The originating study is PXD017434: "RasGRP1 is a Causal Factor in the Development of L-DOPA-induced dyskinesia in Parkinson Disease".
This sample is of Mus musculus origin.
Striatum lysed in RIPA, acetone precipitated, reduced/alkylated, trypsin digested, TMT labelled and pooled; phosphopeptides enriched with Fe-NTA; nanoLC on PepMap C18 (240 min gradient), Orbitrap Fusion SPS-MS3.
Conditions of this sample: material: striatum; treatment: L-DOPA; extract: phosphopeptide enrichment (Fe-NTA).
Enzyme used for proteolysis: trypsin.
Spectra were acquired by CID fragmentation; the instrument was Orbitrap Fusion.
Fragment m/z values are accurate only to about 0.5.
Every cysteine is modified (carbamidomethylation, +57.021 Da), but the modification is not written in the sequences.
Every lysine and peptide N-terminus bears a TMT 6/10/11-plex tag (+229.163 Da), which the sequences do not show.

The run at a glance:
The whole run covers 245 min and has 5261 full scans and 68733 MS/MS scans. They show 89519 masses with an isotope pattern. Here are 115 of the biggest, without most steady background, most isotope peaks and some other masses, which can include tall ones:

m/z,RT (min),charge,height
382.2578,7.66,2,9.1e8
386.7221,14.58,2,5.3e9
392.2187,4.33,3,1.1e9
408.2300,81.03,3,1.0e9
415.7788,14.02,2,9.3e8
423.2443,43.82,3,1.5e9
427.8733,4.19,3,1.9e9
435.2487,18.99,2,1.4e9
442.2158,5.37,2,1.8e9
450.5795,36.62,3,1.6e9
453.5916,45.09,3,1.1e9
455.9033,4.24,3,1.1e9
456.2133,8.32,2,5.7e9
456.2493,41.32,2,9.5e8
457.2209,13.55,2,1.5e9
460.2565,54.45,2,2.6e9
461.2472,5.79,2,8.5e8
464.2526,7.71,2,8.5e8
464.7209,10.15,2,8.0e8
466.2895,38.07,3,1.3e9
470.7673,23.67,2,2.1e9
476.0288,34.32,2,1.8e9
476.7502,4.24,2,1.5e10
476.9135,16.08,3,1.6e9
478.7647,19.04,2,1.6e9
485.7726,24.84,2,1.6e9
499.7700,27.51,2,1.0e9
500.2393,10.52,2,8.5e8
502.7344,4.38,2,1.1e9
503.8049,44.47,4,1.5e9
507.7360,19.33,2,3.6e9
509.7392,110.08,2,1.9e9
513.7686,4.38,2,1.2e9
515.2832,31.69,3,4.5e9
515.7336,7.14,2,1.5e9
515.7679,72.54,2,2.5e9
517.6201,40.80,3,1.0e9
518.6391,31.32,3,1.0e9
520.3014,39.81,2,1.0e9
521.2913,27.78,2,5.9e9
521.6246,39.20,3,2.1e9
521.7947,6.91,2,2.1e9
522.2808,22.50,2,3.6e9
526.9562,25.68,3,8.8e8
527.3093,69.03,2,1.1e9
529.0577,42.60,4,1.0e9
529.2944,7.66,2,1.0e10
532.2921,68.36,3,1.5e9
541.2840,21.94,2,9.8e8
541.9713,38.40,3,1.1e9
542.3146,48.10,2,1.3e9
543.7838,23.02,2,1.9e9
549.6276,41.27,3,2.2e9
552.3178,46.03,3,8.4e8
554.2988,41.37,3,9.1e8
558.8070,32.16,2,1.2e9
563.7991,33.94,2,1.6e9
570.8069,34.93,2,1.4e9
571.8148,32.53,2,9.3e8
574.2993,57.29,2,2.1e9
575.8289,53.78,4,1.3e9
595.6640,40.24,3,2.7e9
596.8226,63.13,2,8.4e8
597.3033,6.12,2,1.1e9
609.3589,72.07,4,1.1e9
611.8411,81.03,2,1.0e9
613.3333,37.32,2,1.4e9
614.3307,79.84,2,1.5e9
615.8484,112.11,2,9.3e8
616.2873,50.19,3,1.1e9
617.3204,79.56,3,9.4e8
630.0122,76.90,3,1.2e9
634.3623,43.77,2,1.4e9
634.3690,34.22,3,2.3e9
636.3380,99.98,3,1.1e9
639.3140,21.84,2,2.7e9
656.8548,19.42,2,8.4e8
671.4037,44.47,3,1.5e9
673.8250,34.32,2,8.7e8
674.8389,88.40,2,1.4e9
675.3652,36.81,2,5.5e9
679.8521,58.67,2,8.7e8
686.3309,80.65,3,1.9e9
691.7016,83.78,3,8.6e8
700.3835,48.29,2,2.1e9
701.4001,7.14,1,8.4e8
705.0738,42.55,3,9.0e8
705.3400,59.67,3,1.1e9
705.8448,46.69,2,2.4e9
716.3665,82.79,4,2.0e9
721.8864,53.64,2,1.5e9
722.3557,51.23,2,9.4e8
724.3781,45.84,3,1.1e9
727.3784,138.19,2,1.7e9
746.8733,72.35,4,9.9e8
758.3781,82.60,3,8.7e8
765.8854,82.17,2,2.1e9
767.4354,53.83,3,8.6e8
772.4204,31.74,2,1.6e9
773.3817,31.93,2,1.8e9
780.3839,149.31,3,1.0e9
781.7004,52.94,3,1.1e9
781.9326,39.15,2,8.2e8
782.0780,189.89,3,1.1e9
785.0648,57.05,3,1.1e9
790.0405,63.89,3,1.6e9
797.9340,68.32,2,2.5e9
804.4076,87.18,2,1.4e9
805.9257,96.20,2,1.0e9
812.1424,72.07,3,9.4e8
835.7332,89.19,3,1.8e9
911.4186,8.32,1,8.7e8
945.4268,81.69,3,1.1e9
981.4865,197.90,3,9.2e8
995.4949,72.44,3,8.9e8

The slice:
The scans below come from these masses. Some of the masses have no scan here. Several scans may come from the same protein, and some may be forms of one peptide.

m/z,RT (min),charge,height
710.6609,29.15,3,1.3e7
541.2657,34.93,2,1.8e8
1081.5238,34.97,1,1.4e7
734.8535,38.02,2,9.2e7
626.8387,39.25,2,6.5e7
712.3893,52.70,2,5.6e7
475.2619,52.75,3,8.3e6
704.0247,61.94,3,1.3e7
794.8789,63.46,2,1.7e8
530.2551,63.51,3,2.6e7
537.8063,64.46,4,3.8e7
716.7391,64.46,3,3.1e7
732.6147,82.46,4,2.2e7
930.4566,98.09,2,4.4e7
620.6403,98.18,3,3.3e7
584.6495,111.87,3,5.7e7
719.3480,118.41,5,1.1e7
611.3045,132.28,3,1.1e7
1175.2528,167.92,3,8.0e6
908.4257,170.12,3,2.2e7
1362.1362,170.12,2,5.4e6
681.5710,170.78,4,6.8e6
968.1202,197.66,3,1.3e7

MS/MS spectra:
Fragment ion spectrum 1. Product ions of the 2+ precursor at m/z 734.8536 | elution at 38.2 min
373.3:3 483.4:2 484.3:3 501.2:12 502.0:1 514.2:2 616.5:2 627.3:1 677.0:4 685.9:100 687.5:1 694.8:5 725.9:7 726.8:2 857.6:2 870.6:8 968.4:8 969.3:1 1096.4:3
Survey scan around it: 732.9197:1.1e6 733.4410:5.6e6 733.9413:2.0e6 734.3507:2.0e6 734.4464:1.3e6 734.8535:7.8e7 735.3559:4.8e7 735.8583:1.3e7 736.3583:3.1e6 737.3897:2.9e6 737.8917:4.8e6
Identified fragments: 373.3 [y3]; 501.2 [y4]; 857.6 [y7]; 968.4 [b6]; 1096.4 [b7]; 484.3 [y4-NH3]; 514.2 [b3-H3PO4]; 627.3 [b4-H3PO4]; 870.6 [b6-H3PO4]; 685.9 [parent-H3PO4 2+]; 725.9 [parent-H2O 2+]; 969.3 [b6 isotope]
Call: SQS[Phospho]LQDQPTR, tentative; or S[Phospho]QSLQDQPTR, tentative
The doubt is over which residue is modified.

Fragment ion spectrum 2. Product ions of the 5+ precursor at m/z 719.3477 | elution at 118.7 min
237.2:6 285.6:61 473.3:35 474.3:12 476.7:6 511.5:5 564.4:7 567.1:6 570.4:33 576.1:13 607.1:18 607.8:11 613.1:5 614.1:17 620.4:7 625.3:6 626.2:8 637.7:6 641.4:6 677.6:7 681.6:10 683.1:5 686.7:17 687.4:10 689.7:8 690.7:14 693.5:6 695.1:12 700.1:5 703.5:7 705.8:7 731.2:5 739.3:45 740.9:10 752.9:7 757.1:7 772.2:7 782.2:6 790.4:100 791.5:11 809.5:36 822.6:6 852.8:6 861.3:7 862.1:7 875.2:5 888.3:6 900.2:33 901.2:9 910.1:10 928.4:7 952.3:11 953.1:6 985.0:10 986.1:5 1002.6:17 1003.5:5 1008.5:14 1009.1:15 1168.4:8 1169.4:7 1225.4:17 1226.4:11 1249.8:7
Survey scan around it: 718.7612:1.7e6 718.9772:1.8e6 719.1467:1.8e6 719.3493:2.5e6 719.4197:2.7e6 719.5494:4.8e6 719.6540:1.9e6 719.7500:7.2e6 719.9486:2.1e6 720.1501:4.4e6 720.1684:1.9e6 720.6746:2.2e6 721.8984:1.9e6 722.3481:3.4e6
Identified fragments: 473.3 [y2]; 570.4 [y3]; 285.6 [y3 2+]; 641.4 [y4]; 910.1 [y14 2+]; 607.1 [y14 3+]; 790.4 [y20 3+]; 809.5 [y21 3+]; 952.3 [b6]; 1168.4 [b8]; 1225.4 [b9]; 985.0 [b17 2+]; 474.3 [y2 isotope]; 953.1 [b6 isotope]; 1169.4 [b8 isotope]; 1226.4 [b9 isotope]
Call: QNS[Phospho]DPTSEGPGPSPNPPSWVRPDNEAPPK, fair; or QNSDPT[Phospho]SEGPGPSPNPPSWVRPDNEAPPK, speculative; or QNSDPTS[Phospho]EGPGPSPNPPSWVRPDNEAPPK, speculative
The doubt is over which residue is modified.

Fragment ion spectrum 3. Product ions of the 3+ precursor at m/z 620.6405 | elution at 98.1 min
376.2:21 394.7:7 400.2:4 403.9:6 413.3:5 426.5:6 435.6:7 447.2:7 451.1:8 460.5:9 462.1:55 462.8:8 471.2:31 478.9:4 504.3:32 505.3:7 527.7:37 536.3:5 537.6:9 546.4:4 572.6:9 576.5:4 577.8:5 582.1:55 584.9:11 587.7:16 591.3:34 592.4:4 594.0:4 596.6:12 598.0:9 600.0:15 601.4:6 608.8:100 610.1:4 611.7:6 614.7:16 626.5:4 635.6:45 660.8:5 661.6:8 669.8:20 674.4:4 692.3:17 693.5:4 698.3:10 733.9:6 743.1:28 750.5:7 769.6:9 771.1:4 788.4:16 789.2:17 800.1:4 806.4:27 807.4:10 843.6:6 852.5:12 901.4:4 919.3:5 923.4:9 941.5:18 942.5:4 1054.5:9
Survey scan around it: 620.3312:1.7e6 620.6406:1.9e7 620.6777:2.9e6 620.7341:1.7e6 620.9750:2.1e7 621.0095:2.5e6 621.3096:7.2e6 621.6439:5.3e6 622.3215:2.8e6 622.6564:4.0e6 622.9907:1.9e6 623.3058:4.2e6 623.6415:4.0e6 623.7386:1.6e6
Identified fragments: 376.2 [y4]; 447.2 [y5]; 504.3 [y6]; 591.3 [y7]; 692.3 [y8]; 806.4 [y9]; 403.9 [y9 2+]; 460.5 [y10 2+]; 546.4 [y12 2+]; 582.1 [y13 2+]; 698.3 [b4]; 941.5 [b7]; 471.2 [b7 2+]; 1054.5 [b8]; 527.7 [b8 2+]; 584.9 [b9 2+]; 635.6 [b10 2+]; 743.1 [b13 2+]; 788.4 [y9-H2O]; 901.4 [y10-H2O]; 400.2 [b2-H3PO4]; 852.5 [b6-H2O]; 923.4 [b7-H2O]; 478.9 [b8-H3PO4 2+]; 669.8 [b11-H2O 2+]; 733.9 [b13-H2O 2+]; 614.7 [parent-H2O 3+]; 505.3 [y6 isotope]; 592.4 [y7 isotope]; 807.4 [y9 isotope]; 942.5 [b7 isotope]
Call: TS[Phospho]SIATALNTSGAGGSR, tentative; or TSS[Phospho]IATALNTSGAGGSR, speculative; or T[Phospho]SSIATALNTSGAGGSR, speculative; or TSSIAT[Phospho]ALNTSGAGGSR, speculative
The doubt is over which residue is modified.

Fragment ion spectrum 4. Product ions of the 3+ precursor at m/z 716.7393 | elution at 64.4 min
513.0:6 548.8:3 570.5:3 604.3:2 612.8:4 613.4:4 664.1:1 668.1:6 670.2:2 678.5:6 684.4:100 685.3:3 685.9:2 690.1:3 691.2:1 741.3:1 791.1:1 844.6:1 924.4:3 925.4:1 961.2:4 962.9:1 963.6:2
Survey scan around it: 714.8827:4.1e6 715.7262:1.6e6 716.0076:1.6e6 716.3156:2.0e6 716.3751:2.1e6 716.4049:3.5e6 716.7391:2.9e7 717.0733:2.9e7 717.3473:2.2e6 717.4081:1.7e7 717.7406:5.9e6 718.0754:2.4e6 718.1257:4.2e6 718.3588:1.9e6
Identified fragments: 570.5 [y3]; 612.8 [y7 2+]; 924.4 [b5]; 678.5 [b3-H2O]; 684.4 [parent-H3PO4 3+]; 925.4 [b5 isotope]
Call: ERT[Phospho]LDEAPKPPK, good

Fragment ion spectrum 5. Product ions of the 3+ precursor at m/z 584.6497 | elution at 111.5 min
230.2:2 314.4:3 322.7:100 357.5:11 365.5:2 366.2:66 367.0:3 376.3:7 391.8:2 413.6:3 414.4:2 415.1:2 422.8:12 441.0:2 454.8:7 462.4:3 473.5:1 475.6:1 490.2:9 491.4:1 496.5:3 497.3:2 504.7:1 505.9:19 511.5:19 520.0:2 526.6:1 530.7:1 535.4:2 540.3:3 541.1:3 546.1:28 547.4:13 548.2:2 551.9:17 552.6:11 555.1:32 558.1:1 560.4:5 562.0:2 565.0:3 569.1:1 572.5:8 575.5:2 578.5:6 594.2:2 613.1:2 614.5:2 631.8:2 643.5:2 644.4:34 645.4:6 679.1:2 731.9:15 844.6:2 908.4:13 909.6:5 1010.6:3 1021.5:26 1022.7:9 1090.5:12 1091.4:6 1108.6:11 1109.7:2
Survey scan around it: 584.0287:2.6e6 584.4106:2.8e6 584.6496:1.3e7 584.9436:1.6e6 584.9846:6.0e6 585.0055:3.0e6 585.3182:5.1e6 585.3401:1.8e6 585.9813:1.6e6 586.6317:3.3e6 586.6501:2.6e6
Identified fragments: 376.3 [y1]; 490.2 [y2]; 547.4 [y3]; 644.4 [y4]; 322.7 [y4 2+]; 366.2 [y5 2+]; 844.6 [y6]; 422.8 [y6 2+]; 908.4 [b6]; 454.8 [b6 2+]; 1021.5 [b7]; 511.5 [b7 2+]; 1108.6 [b8]; 555.1 [b8 2+]; 462.4 [b7-H3PO4 2+]; 1010.6 [b8-H3PO4]; 1090.5 [b8-H2O]; 505.9 [b8-H3PO4 2+]; 551.9 [parent-H3PO4 3+]; 491.4 [y2 isotope]; 645.4 [y4 isotope]; 909.6 [b6 isotope]; 1091.4 [b8-H2O isotope]
Call: LDSS[Phospho]PVLSPGNK, fair; or LDS[Phospho]SPVLSPGNK, speculative
The doubt is over which residue is modified.

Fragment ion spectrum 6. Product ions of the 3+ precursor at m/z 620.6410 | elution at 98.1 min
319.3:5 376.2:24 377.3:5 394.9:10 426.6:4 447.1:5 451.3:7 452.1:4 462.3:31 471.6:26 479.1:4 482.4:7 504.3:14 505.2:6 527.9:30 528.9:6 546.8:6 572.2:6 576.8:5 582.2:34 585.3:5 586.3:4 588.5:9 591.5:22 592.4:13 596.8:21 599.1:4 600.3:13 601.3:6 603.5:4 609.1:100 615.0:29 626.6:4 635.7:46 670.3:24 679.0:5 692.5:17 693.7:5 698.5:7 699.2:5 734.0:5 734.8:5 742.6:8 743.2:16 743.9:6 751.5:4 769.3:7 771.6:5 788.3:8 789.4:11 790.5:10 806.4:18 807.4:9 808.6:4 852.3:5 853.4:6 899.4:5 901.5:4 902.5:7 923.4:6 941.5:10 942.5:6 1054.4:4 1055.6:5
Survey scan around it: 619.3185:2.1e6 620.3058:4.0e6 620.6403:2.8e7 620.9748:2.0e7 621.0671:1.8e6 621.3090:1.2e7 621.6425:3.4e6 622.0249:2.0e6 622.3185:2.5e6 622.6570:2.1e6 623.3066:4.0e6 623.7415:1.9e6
Identified fragments: 319.3 [y3]; 376.2 [y4]; 504.3 [y6]; 591.5 [y7]; 692.5 [y8]; 806.4 [y9]; 582.2 [y13 2+]; 585.3 [b3]; 769.3 [b5]; 941.5 [b7]; 1054.4 [b8]; 527.9 [b8 2+]; 635.7 [b10 2+]; 743.2 [b13 2+]; 789.4 [y9-NH3]; 394.9 [y9-H2O 2+]; 600.3 [b4-H3PO4]; 923.4 [b7-H2O]; 588.5 [parent-H3PO4 3+]; 615.0 [parent-H2O 3+]; 377.3 [y4 isotope]; 505.2 [y6 isotope]; 601.3 [b4-H3PO4 isotope]; 693.7 [y8 isotope]; 807.4 [y9 isotope]; 942.5 [b7 isotope]
Call: TS[Phospho]SIATALNTSGAGGSR, tentative; or TSS[Phospho]IATALNTSGAGGSR, speculative; or T[Phospho]SSIATALNTSGAGGSR, speculative
The doubt is over which residue is modified.

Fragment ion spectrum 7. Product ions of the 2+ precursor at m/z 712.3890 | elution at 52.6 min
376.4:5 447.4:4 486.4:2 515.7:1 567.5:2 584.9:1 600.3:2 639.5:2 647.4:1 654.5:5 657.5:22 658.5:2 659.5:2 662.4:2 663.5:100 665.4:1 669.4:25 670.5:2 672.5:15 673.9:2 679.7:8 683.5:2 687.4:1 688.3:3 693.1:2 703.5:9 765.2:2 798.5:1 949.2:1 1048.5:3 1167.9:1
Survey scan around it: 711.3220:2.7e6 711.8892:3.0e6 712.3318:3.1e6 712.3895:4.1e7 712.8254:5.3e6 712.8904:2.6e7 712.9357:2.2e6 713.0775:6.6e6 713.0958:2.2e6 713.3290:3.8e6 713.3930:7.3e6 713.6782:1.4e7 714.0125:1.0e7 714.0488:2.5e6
Identified fragments: 376.4 [y1]; 447.4 [y2]; 657.5 [y4]; 486.4 [b2]; 600.3 [b3]; 639.5 [y4-H2O]; 669.4 [b4-H3PO4]; 663.5 [parent-H3PO4 2+]; 703.5 [parent-H2O 2+]; 658.5 [y4 isotope]; 670.5 [b4-H3PO4 isotope]
Call: QQNS[Phospho]PLAK, firm

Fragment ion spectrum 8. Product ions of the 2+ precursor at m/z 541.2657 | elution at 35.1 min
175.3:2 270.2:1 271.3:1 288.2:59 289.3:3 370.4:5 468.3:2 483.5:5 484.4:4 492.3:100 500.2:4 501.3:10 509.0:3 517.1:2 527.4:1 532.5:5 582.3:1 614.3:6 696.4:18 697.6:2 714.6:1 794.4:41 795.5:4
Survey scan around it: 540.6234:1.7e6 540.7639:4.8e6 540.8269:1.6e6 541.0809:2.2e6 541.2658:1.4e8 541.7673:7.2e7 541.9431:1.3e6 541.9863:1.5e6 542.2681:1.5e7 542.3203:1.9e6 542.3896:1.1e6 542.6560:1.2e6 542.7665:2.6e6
Identified fragments: 288.2 [y2]; 500.2 [y4]; 614.3 [y5]; 468.3 [b2]; 582.3 [b3]; 794.4 [b5]; 483.5 [y4-NH3]; 370.4 [b2-H3PO4]; 484.4 [b3-H3PO4]; 696.4 [b5-H3PO4]; 492.3 [parent-H3PO4 2+]; 532.5 [parent-H2O 2+]; 795.5 [b5 isotope]
Call: AS[Phospho]NPDLR, firm

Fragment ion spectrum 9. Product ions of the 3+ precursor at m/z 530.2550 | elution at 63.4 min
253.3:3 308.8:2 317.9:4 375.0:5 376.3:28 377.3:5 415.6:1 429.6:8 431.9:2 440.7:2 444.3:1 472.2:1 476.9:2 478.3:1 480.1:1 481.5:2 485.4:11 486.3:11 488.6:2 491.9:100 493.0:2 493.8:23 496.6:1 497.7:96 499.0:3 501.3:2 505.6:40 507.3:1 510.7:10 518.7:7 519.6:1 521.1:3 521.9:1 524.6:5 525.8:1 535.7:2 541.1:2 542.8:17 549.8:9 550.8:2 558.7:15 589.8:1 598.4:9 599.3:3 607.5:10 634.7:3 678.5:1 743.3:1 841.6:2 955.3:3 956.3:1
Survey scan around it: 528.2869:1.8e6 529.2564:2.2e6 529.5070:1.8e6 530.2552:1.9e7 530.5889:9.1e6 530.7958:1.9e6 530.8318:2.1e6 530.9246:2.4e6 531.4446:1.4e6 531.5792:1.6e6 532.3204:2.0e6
Identified fragments: 376.3 [y1]; 505.6 [y2]; 253.3 [y2 2+]; 634.7 [y3]; 317.9 [y3 2+]; 375.0 [y4 2+]; 510.7 [b2]; 542.8 [b7 2+]; 607.5 [b8 2+]; 429.6 [b6-H3PO4 2+]; 493.8 [b7-H3PO4 2+]; 558.7 [b8-H3PO4 2+]; 598.4 [b8-H2O 2+]; 497.7 [parent-H3PO4 3+]; 524.6 [parent-H2O 3+]; 377.3 [y1 isotope]
Call: S[Phospho]LESDNEEK, fair; or SLES[Phospho]DNEEK, speculative
The doubt is over which residue is modified.

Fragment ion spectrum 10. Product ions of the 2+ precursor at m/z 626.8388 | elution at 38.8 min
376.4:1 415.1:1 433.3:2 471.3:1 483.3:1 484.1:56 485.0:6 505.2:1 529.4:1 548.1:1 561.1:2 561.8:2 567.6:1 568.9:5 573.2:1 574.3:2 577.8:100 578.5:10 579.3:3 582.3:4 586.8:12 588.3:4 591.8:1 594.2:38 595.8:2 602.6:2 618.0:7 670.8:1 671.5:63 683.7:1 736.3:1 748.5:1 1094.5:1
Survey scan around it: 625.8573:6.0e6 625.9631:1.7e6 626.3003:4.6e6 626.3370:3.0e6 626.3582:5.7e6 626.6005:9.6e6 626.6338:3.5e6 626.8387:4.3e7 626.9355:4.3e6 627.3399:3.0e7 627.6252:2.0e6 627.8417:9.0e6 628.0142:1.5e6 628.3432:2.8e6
Identified fragments: 574.3 [y3]; 671.5 [y4]; 582.3 [b3]; 484.1 [b3-H3PO4 or y6 2+]; 577.8 [parent-H3PO4 2+]; 618.0 [parent-H2O 2+]
Call: GQS[Phospho]PPTK, good

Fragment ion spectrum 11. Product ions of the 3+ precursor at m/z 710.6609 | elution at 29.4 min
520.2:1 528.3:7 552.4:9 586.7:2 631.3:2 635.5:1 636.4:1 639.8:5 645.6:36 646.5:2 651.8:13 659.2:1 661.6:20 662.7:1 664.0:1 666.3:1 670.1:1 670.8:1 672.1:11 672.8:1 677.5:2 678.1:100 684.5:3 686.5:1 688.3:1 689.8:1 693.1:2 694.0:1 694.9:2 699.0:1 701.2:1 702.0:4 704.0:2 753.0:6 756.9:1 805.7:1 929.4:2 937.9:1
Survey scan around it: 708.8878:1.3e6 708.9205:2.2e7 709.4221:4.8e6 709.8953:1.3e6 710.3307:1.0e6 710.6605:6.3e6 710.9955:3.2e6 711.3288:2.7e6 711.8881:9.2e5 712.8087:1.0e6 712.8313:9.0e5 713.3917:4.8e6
Identified fragments: 552.4 [y7 2+]; 753.0 [y10 2+]; 631.3 [y5-H2O]; 528.3 [b3-H3PO4]; 678.1 [parent-H3PO4 3+]
Call: TQS[Phospho]PHS[Phospho]PKEESER, fair; or T[Phospho]QSPHS[Phospho]PKEESER, speculative
The doubt is over which residue is modified.

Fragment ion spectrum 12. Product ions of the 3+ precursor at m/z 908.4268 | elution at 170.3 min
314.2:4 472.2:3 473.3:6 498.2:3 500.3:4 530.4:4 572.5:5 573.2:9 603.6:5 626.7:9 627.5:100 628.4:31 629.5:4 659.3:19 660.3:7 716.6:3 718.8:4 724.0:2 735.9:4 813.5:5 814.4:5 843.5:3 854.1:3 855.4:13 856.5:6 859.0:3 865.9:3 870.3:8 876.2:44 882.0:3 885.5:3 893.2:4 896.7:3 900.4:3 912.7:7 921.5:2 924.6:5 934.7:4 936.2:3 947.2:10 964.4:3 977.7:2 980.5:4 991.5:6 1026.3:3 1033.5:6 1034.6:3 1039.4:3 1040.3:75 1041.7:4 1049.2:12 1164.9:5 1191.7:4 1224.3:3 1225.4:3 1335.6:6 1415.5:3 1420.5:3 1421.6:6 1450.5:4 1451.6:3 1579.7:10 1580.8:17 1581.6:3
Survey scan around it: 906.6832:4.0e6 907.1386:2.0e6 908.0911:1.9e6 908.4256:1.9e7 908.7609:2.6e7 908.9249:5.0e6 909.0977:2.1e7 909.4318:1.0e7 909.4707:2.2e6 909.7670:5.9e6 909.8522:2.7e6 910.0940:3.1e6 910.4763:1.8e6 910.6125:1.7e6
Identified fragments: 627.5 [y4]; 314.2 [y4 2+]; 813.5 [y5]; 900.4 [y6]; 573.2 [y8 2+]; 659.3 [b4]; 855.4 [b6]; 1335.6 [b10]; 1450.5 [b11]; 1579.7 [b12]; 1049.2 [b16 2+]; 924.6 [b7-H3PO4]; 947.2 [b15-H2O 2+]; 1040.3 [b16-H2O 2+]; 876.2 [parent-H3PO4 3+]; 628.4 [y4 isotope]; 660.3 [b4 isotope]; 856.5 [b6 isotope]; 1451.6 [b11 isotope]
Call: DQGEPVS[Phospho]PSEDEPFSWPGPK, fair; or DQGEPVSPS[Phospho]EDEPFSWPGPK, speculative
The doubt is over which residue is modified.

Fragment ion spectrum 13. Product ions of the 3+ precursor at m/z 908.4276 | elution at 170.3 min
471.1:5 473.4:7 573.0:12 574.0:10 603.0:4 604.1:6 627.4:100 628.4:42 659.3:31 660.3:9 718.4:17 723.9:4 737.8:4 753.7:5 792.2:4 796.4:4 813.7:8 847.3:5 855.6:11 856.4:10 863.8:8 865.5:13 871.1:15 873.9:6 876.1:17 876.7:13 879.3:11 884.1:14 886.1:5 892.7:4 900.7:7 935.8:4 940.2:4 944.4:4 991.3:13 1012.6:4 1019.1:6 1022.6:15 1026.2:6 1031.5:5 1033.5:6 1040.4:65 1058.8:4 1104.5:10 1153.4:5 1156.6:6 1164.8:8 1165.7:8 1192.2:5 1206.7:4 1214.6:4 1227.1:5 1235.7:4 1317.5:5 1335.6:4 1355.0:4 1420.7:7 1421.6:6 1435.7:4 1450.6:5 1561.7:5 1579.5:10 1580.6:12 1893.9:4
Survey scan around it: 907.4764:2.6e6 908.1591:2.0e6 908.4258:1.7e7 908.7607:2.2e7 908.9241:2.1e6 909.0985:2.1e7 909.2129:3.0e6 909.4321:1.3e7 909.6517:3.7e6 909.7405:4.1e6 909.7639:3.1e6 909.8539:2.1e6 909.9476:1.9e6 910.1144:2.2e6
Identified fragments: 627.4 [y4]; 813.7 [y5]; 900.7 [y6]; 573.0 [y8 2+]; 659.3 [b4]; 855.6 [b6]; 1022.6 [b7]; 1206.7 [b9]; 1335.6 [b10]; 1450.6 [b11]; 1579.5 [b12]; 886.1 [y14-H3PO4 2+]; 935.8 [y15-H3PO4 2+]; 1317.5 [b10-H2O]; 1561.7 [b12-H2O]; 1893.9 [b15-NH3]; 1040.4 [b16-H2O 2+]; 1165.7 [b19-H2O 2+]; 876.1 [parent-H3PO4 3+]; 628.4 [y4 isotope]; 660.3 [b4 isotope]; 1580.6 [b12 isotope]
Call: DQGEPVS[Phospho]PSEDEPFSWPGPK, firm

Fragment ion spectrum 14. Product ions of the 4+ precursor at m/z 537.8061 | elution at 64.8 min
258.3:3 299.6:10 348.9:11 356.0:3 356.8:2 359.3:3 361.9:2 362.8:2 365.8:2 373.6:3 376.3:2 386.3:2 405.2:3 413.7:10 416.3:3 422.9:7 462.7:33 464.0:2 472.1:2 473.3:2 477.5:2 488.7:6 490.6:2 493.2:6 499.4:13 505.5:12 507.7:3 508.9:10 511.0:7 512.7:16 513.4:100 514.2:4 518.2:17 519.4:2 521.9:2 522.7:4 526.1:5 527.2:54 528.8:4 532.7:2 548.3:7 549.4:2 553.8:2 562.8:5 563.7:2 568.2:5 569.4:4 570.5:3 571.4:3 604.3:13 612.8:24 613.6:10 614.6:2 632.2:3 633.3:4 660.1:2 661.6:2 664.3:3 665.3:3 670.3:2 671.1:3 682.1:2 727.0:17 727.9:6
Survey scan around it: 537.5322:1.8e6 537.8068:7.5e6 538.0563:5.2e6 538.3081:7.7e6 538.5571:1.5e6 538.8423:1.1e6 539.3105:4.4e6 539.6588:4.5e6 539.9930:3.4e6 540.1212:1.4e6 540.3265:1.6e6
Identified fragments: 473.3 [y2]; 612.8 [y7 2+]; 727.0 [y9 2+]; 348.9 [b3 2+]; 462.7 [b5 2+]; 299.6 [b3-H3PO4 2+]; 413.7 [b5-H3PO4 2+]; 518.2 [b6-H2O 2+]; 527.2 [b6 2+ or b9 3+]; 513.4 [parent-H3PO4 4+]
Call: ERT[Phospho]LDEAPKPPK, firm

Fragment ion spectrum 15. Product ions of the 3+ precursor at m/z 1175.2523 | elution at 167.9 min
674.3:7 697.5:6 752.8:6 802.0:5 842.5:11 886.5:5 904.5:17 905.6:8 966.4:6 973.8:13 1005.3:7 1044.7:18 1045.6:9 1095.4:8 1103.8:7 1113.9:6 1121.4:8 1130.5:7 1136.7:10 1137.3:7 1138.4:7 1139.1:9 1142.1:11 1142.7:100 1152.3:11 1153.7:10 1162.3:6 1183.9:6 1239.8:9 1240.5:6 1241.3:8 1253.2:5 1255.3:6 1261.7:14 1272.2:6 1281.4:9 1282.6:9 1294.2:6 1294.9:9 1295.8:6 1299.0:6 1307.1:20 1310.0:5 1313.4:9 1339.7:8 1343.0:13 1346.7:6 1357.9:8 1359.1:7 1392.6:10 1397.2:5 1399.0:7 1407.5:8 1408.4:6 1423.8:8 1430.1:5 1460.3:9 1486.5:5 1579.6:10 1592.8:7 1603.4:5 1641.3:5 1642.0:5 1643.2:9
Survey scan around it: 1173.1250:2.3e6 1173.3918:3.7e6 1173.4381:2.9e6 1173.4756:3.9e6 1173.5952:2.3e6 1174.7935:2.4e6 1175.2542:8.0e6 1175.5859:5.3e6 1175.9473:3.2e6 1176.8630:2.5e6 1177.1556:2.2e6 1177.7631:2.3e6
Identified fragments: 904.5 [y6]; 1392.6 [y10]; 842.5 [b6]; 1044.7 [b8]; 1592.8 [b13]; 886.5 [y6-H2O]; 1142.7 [parent-H3PO4 3+]; 905.6 [y6 isotope]; 1045.6 [b8 isotope]
Call: SLLLADSN[Deamidated]GYTNLPDVVQPSHS[Phospho]PTENSK as its M+1 isotope, fair; or SLLLADSNGYTN[Deamidated]LPDVVQPSHS[Phospho]PTENSK as its M+1 isotope, speculative

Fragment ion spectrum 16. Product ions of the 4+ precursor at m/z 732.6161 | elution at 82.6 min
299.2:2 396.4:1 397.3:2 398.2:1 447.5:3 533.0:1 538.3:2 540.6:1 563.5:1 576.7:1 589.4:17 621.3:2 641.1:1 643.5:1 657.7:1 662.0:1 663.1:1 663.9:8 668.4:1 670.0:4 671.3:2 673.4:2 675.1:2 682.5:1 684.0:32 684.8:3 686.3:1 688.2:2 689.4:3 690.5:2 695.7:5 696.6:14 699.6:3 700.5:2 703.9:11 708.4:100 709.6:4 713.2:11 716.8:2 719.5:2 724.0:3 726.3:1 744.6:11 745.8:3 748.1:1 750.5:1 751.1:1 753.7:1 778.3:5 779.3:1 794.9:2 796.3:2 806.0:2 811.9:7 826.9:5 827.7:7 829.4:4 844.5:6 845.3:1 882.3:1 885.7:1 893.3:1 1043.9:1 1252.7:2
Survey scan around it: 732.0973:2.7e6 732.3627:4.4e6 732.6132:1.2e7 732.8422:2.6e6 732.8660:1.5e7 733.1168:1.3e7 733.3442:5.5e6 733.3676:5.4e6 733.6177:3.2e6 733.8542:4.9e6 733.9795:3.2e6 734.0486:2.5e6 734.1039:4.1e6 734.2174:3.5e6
Identified fragments: nothing assigned
Call: unidentified

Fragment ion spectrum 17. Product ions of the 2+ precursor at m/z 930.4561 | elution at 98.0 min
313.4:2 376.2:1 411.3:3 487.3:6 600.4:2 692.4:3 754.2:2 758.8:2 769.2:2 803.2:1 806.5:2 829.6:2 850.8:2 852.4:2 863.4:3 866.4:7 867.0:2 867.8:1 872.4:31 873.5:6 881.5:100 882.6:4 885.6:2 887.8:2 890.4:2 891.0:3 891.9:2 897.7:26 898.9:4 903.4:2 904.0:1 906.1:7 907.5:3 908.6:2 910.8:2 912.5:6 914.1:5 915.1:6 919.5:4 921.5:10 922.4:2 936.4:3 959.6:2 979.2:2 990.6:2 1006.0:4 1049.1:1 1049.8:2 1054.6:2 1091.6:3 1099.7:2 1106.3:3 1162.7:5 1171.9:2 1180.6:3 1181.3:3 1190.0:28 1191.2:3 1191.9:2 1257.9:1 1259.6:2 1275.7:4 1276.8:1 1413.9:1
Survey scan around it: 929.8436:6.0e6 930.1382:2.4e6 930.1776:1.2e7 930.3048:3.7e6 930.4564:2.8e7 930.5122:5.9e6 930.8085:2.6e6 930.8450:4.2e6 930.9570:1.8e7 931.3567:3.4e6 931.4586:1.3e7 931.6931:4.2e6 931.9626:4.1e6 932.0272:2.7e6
Identified fragments: 692.4 [y8]; 806.5 [y9]; 919.5 [y10]; 990.6 [y11]; 1091.6 [y12]; 1162.7 [y13]; 1275.7 [y14]; 1054.6 [b8]; 600.4 [b4-H3PO4]; 852.4 [b6-H2O]; 881.5 [parent-H3PO4 2+]; 921.5 [parent-H2O 2+]; 1276.8 [y14 isotope]
Call: TSS[Phospho]IATALNTSGAGGSR, tentative; or T[Phospho]SSIATALNTSGAGGSR, tentative; or TS[Phospho]SIATALNTSGAGGSR, speculative
The doubt is over which residue is modified.

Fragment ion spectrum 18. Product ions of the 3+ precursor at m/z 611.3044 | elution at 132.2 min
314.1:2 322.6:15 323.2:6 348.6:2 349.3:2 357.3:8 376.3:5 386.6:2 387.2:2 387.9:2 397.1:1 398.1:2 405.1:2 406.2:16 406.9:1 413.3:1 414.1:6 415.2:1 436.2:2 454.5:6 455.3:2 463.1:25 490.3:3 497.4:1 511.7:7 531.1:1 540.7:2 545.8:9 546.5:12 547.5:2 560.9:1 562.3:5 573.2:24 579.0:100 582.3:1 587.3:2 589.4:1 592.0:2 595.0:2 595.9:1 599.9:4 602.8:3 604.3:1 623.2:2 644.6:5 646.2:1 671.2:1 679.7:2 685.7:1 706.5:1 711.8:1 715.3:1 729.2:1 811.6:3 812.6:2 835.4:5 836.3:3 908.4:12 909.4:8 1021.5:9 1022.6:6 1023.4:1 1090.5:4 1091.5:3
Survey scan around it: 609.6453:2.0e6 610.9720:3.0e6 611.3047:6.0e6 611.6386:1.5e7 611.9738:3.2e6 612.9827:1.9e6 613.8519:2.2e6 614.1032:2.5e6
Identified fragments: 376.3 [y1]; 490.3 [y2]; 322.6 [y4 2+]; 463.1 [y6 2+]; 908.4 [b6]; 1021.5 [b7]; 357.3 [y5-H3PO4 2+]; 1090.5 [b8-H3PO4]; 545.8 [b8-H3PO4 2+]; 406.2 [y5 2+ or b6-H3PO4 2+]; 579.0 [parent-H3PO4 3+]; 909.4 [b6 isotope]; 1091.5 [b8-H3PO4 isotope]
Call: LDSS[Phospho]PVLS[Phospho]PGNK, tentative; or LDS[Phospho]SPVLS[Phospho]PGNK, tentative
The doubt is over which residue is modified.

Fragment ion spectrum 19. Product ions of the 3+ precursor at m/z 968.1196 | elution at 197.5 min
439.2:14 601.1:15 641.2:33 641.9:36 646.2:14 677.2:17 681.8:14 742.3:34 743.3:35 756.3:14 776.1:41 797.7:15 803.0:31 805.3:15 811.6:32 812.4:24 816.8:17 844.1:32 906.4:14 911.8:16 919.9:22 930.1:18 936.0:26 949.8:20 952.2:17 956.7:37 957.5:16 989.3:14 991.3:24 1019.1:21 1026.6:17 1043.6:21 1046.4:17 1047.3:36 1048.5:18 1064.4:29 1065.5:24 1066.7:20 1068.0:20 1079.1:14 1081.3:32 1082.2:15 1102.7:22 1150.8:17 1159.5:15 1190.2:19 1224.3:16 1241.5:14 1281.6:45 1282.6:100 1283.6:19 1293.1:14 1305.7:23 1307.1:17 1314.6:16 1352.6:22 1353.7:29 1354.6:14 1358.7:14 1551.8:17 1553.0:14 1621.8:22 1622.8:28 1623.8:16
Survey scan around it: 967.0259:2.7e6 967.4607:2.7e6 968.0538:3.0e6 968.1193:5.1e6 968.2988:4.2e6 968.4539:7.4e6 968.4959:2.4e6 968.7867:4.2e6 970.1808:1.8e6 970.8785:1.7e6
Identified fragments: 439.2 [y3]; 742.3 [y6]; 1281.6 [y11]; 641.2 [y11 2+]; 1352.6 [y12]; 677.2 [y12 2+]; 919.9 [y16 2+]; 1079.1 [y19 2+]; 906.4 [b5]; 1064.4 [b7]; 776.1 [b11 2+]; 811.6 [b12 2+]; 1081.3 [b17 2+]; 1314.6 [b21 2+]; 1046.4 [b7-H2O]; 1065.5 [b7 isotope]
Call: TS[Phospho]TFCGTPEFLAPEVLTDTSYTR, tentative; or TST[Phospho]FCGTPEFLAPEVLTDTSYTR, speculative; or T[Phospho]STFCGTPEFLAPEVLTDTSYTR, speculative
The doubt is over which residue is modified.

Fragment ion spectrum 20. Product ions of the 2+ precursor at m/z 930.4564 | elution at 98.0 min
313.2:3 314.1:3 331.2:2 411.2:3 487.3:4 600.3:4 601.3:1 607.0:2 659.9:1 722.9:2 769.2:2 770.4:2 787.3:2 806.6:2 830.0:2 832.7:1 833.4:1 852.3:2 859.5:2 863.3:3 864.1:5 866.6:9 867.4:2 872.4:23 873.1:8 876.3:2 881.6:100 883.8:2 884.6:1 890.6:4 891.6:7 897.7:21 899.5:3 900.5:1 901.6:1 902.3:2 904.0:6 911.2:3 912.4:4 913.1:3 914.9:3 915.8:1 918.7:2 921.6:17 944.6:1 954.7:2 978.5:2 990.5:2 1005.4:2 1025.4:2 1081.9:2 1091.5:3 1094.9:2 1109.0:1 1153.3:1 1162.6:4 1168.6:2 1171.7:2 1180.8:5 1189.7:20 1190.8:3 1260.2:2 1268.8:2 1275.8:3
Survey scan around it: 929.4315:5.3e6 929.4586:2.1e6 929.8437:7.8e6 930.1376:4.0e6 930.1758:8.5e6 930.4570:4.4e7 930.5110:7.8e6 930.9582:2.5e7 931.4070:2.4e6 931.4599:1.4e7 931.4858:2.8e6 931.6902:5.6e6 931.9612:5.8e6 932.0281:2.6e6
Identified fragments: 806.6 [y9]; 1091.5 [y12]; 1162.6 [y13]; 1275.8 [y14]; 769.2 [b5]; 600.3 [b4-H3PO4]; 1171.7 [b10-H3PO4]; 881.6 [parent-H3PO4 2+]; 921.6 [parent-H2O 2+]; 601.3 [b4-H3PO4 isotope]
Call: TSS[Phospho]IATALNTSGAGGSR, tentative; or TS[Phospho]SIATALNTSGAGGSR, speculative; or T[Phospho]SSIATALNTSGAGGSR, speculative
The doubt is over which residue is modified.

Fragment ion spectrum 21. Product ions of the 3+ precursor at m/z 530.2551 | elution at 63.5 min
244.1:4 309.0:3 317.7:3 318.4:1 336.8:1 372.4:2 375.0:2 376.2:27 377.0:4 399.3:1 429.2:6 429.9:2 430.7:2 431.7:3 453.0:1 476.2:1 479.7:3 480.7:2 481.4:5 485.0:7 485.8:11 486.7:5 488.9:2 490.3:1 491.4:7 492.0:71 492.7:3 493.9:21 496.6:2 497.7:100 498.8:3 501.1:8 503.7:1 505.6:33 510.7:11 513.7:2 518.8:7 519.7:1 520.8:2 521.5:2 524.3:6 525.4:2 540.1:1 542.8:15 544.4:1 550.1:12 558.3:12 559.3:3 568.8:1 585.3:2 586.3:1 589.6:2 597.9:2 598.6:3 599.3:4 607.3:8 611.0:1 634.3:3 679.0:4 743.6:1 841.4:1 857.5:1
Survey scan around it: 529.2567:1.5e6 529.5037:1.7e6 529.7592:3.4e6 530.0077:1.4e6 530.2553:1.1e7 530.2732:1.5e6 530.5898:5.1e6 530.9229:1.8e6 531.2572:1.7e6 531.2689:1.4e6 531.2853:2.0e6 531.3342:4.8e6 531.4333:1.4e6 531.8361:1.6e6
Identified fragments: 376.2 [y1]; 505.6 [y2]; 542.8 [b7 2+]; 493.9 [b7-H3PO4 2+]; 558.3 [b8-H3PO4 2+]; 497.7 [parent-H3PO4 3+]; 377.0 [y1 isotope]
Call: SLES[Phospho]DNEEK, good; or S[Phospho]LESDNEEK, speculative
The doubt is over which residue is modified.

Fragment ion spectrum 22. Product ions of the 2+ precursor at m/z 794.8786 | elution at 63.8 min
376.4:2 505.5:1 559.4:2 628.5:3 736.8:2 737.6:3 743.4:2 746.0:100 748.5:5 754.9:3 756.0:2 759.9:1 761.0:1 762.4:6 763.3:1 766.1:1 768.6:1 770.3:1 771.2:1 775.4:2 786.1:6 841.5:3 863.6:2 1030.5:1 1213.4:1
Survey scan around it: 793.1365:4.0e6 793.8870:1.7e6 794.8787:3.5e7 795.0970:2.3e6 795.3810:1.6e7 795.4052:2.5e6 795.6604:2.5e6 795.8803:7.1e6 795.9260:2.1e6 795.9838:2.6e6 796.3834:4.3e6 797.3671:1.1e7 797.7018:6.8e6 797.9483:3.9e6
Identified fragments: 376.4 [y1]; 748.5 [y4]; 559.4 [b3]; 841.5 [b5]; 628.5 [b4-H3PO4]; 743.4 [b5-H3PO4]; 746.0 [parent-H3PO4 2+]; 786.1 [parent-H2O 2+]
Call: SLES[Phospho]DNEEK, firm

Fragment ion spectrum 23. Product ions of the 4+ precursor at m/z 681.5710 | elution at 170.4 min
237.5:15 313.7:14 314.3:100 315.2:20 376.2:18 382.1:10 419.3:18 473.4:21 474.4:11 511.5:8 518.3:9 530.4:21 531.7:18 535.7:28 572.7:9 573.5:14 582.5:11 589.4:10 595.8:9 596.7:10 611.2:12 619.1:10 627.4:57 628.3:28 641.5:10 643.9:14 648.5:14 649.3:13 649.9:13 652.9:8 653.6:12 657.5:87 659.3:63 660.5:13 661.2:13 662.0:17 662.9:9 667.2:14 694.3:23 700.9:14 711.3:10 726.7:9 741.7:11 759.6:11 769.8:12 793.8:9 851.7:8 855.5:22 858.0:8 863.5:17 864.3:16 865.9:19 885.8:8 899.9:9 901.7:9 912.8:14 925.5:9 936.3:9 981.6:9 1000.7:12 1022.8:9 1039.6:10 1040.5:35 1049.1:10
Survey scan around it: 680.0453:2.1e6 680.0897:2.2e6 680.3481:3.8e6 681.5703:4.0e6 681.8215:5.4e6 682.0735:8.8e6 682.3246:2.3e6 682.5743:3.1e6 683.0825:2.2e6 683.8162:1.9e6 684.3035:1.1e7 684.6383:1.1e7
Identified fragments: 376.2 [y1]; 473.4 [y2]; 530.4 [y3]; 627.4 [y4]; 314.3 [y4 2+]; 759.6 [y11 2+]; 851.7 [y13 2+]; 659.3 [b4]; 855.5 [b6]; 863.5 [b14-H3PO4 2+]; 657.5 [parent-H3PO4 4+]; 628.3 [y4 isotope]; 660.5 [b4 isotope]
Call: DQGEPVS[Phospho]PSEDEPFSWPGPK, tentative; or DQGEPVSPS[Phospho]EDEPFSWPGPK, tentative; or DQGEPVSPSEDEPFS[Phospho]WPGPK, speculative
The doubt is over which residue is modified.

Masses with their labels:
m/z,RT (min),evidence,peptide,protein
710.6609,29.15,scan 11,TQS[Phospho]PHS[Phospho]PKEESER (site uncertain),Arhgap21
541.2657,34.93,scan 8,AS[Phospho]NPDLR,Mink1 (or a close relative)
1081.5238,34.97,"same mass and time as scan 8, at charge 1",AS[Phospho]NPDLR,Mink1 (or a close relative)
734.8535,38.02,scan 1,SQS[Phospho]LQDQPTR (site uncertain),Mink1
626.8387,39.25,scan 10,GQS[Phospho]PPTK,Mink1
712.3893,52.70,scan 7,QQNS[Phospho]PLAK,Mink1
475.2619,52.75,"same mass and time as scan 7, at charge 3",QQNS[Phospho]PLAK,Mink1
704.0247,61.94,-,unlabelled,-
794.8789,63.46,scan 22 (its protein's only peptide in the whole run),SLES[Phospho]DNEEK,L1cam (rests on one peptide)
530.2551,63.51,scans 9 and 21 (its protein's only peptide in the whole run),SLES[Phospho]DNEEK (site uncertain),L1cam (rests on one peptide)
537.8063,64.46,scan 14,ERT[Phospho]LDEAPKPPK,Mink1
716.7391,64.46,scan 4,ERT[Phospho]LDEAPKPPK,Mink1
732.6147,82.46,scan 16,unlabelled,-
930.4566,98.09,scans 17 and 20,TSS[Phospho]IATALNTSGAGGSR (site uncertain),Mink1
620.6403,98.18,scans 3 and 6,TS[Phospho]SIATALNTSGAGGSR (site uncertain),Mink1
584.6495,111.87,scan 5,LDSS[Phospho]PVLSPGNK (site uncertain),Mink1
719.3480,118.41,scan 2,QNS[Phospho]DPTSEGPGPSPNPPSWVRPDNEAPPK (site uncertain),Mink1
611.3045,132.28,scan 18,LDSS[Phospho]PVLS[Phospho]PGNK (site uncertain),Mink1
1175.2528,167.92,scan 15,SLLLADSN[Deamidated]GYTNLPDVVQPSHS[Phospho]PTENSK as its M+1 isotope (uncertain),"Mink1, if the peptide is right"
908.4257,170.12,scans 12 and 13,DQGEPVS[Phospho]PSEDEPFSWPGPK,Arhgap21
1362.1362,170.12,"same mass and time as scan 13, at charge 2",DQGEPVS[Phospho]PSEDEPFSWPGPK,Arhgap21
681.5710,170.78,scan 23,DQGEPVS[Phospho]PSEDEPFSWPGPK (site uncertain),Arhgap21
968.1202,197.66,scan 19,TS[Phospho]TFCGTPEFLAPEVLTDTSYTR (only a guess),"Pkn1, if the peptide is right"

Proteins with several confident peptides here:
- Scans 1, 2, 3, 4, 5, 6, 7, 8, 10, 14, 17, 18 and 20: 8 peptides of Misshapen-like kinase 1 (Mink1, Q9JM52). These scans cover residues 534-541, 601-610, 642-670, 675-691, 698-704, 743-754, 783-794 and 901-907 of its 1308 residues. 1 of the peptides could also come from a close relative. Scan 15 may belong here too.
- Scans 11, 12, 13 and 23: 2 peptides of Rho GTPase-activating protein 21 (Arhgap21, Q6DFV3). These scans cover residues 36-55 and 1088-1100 of its 1945 residues.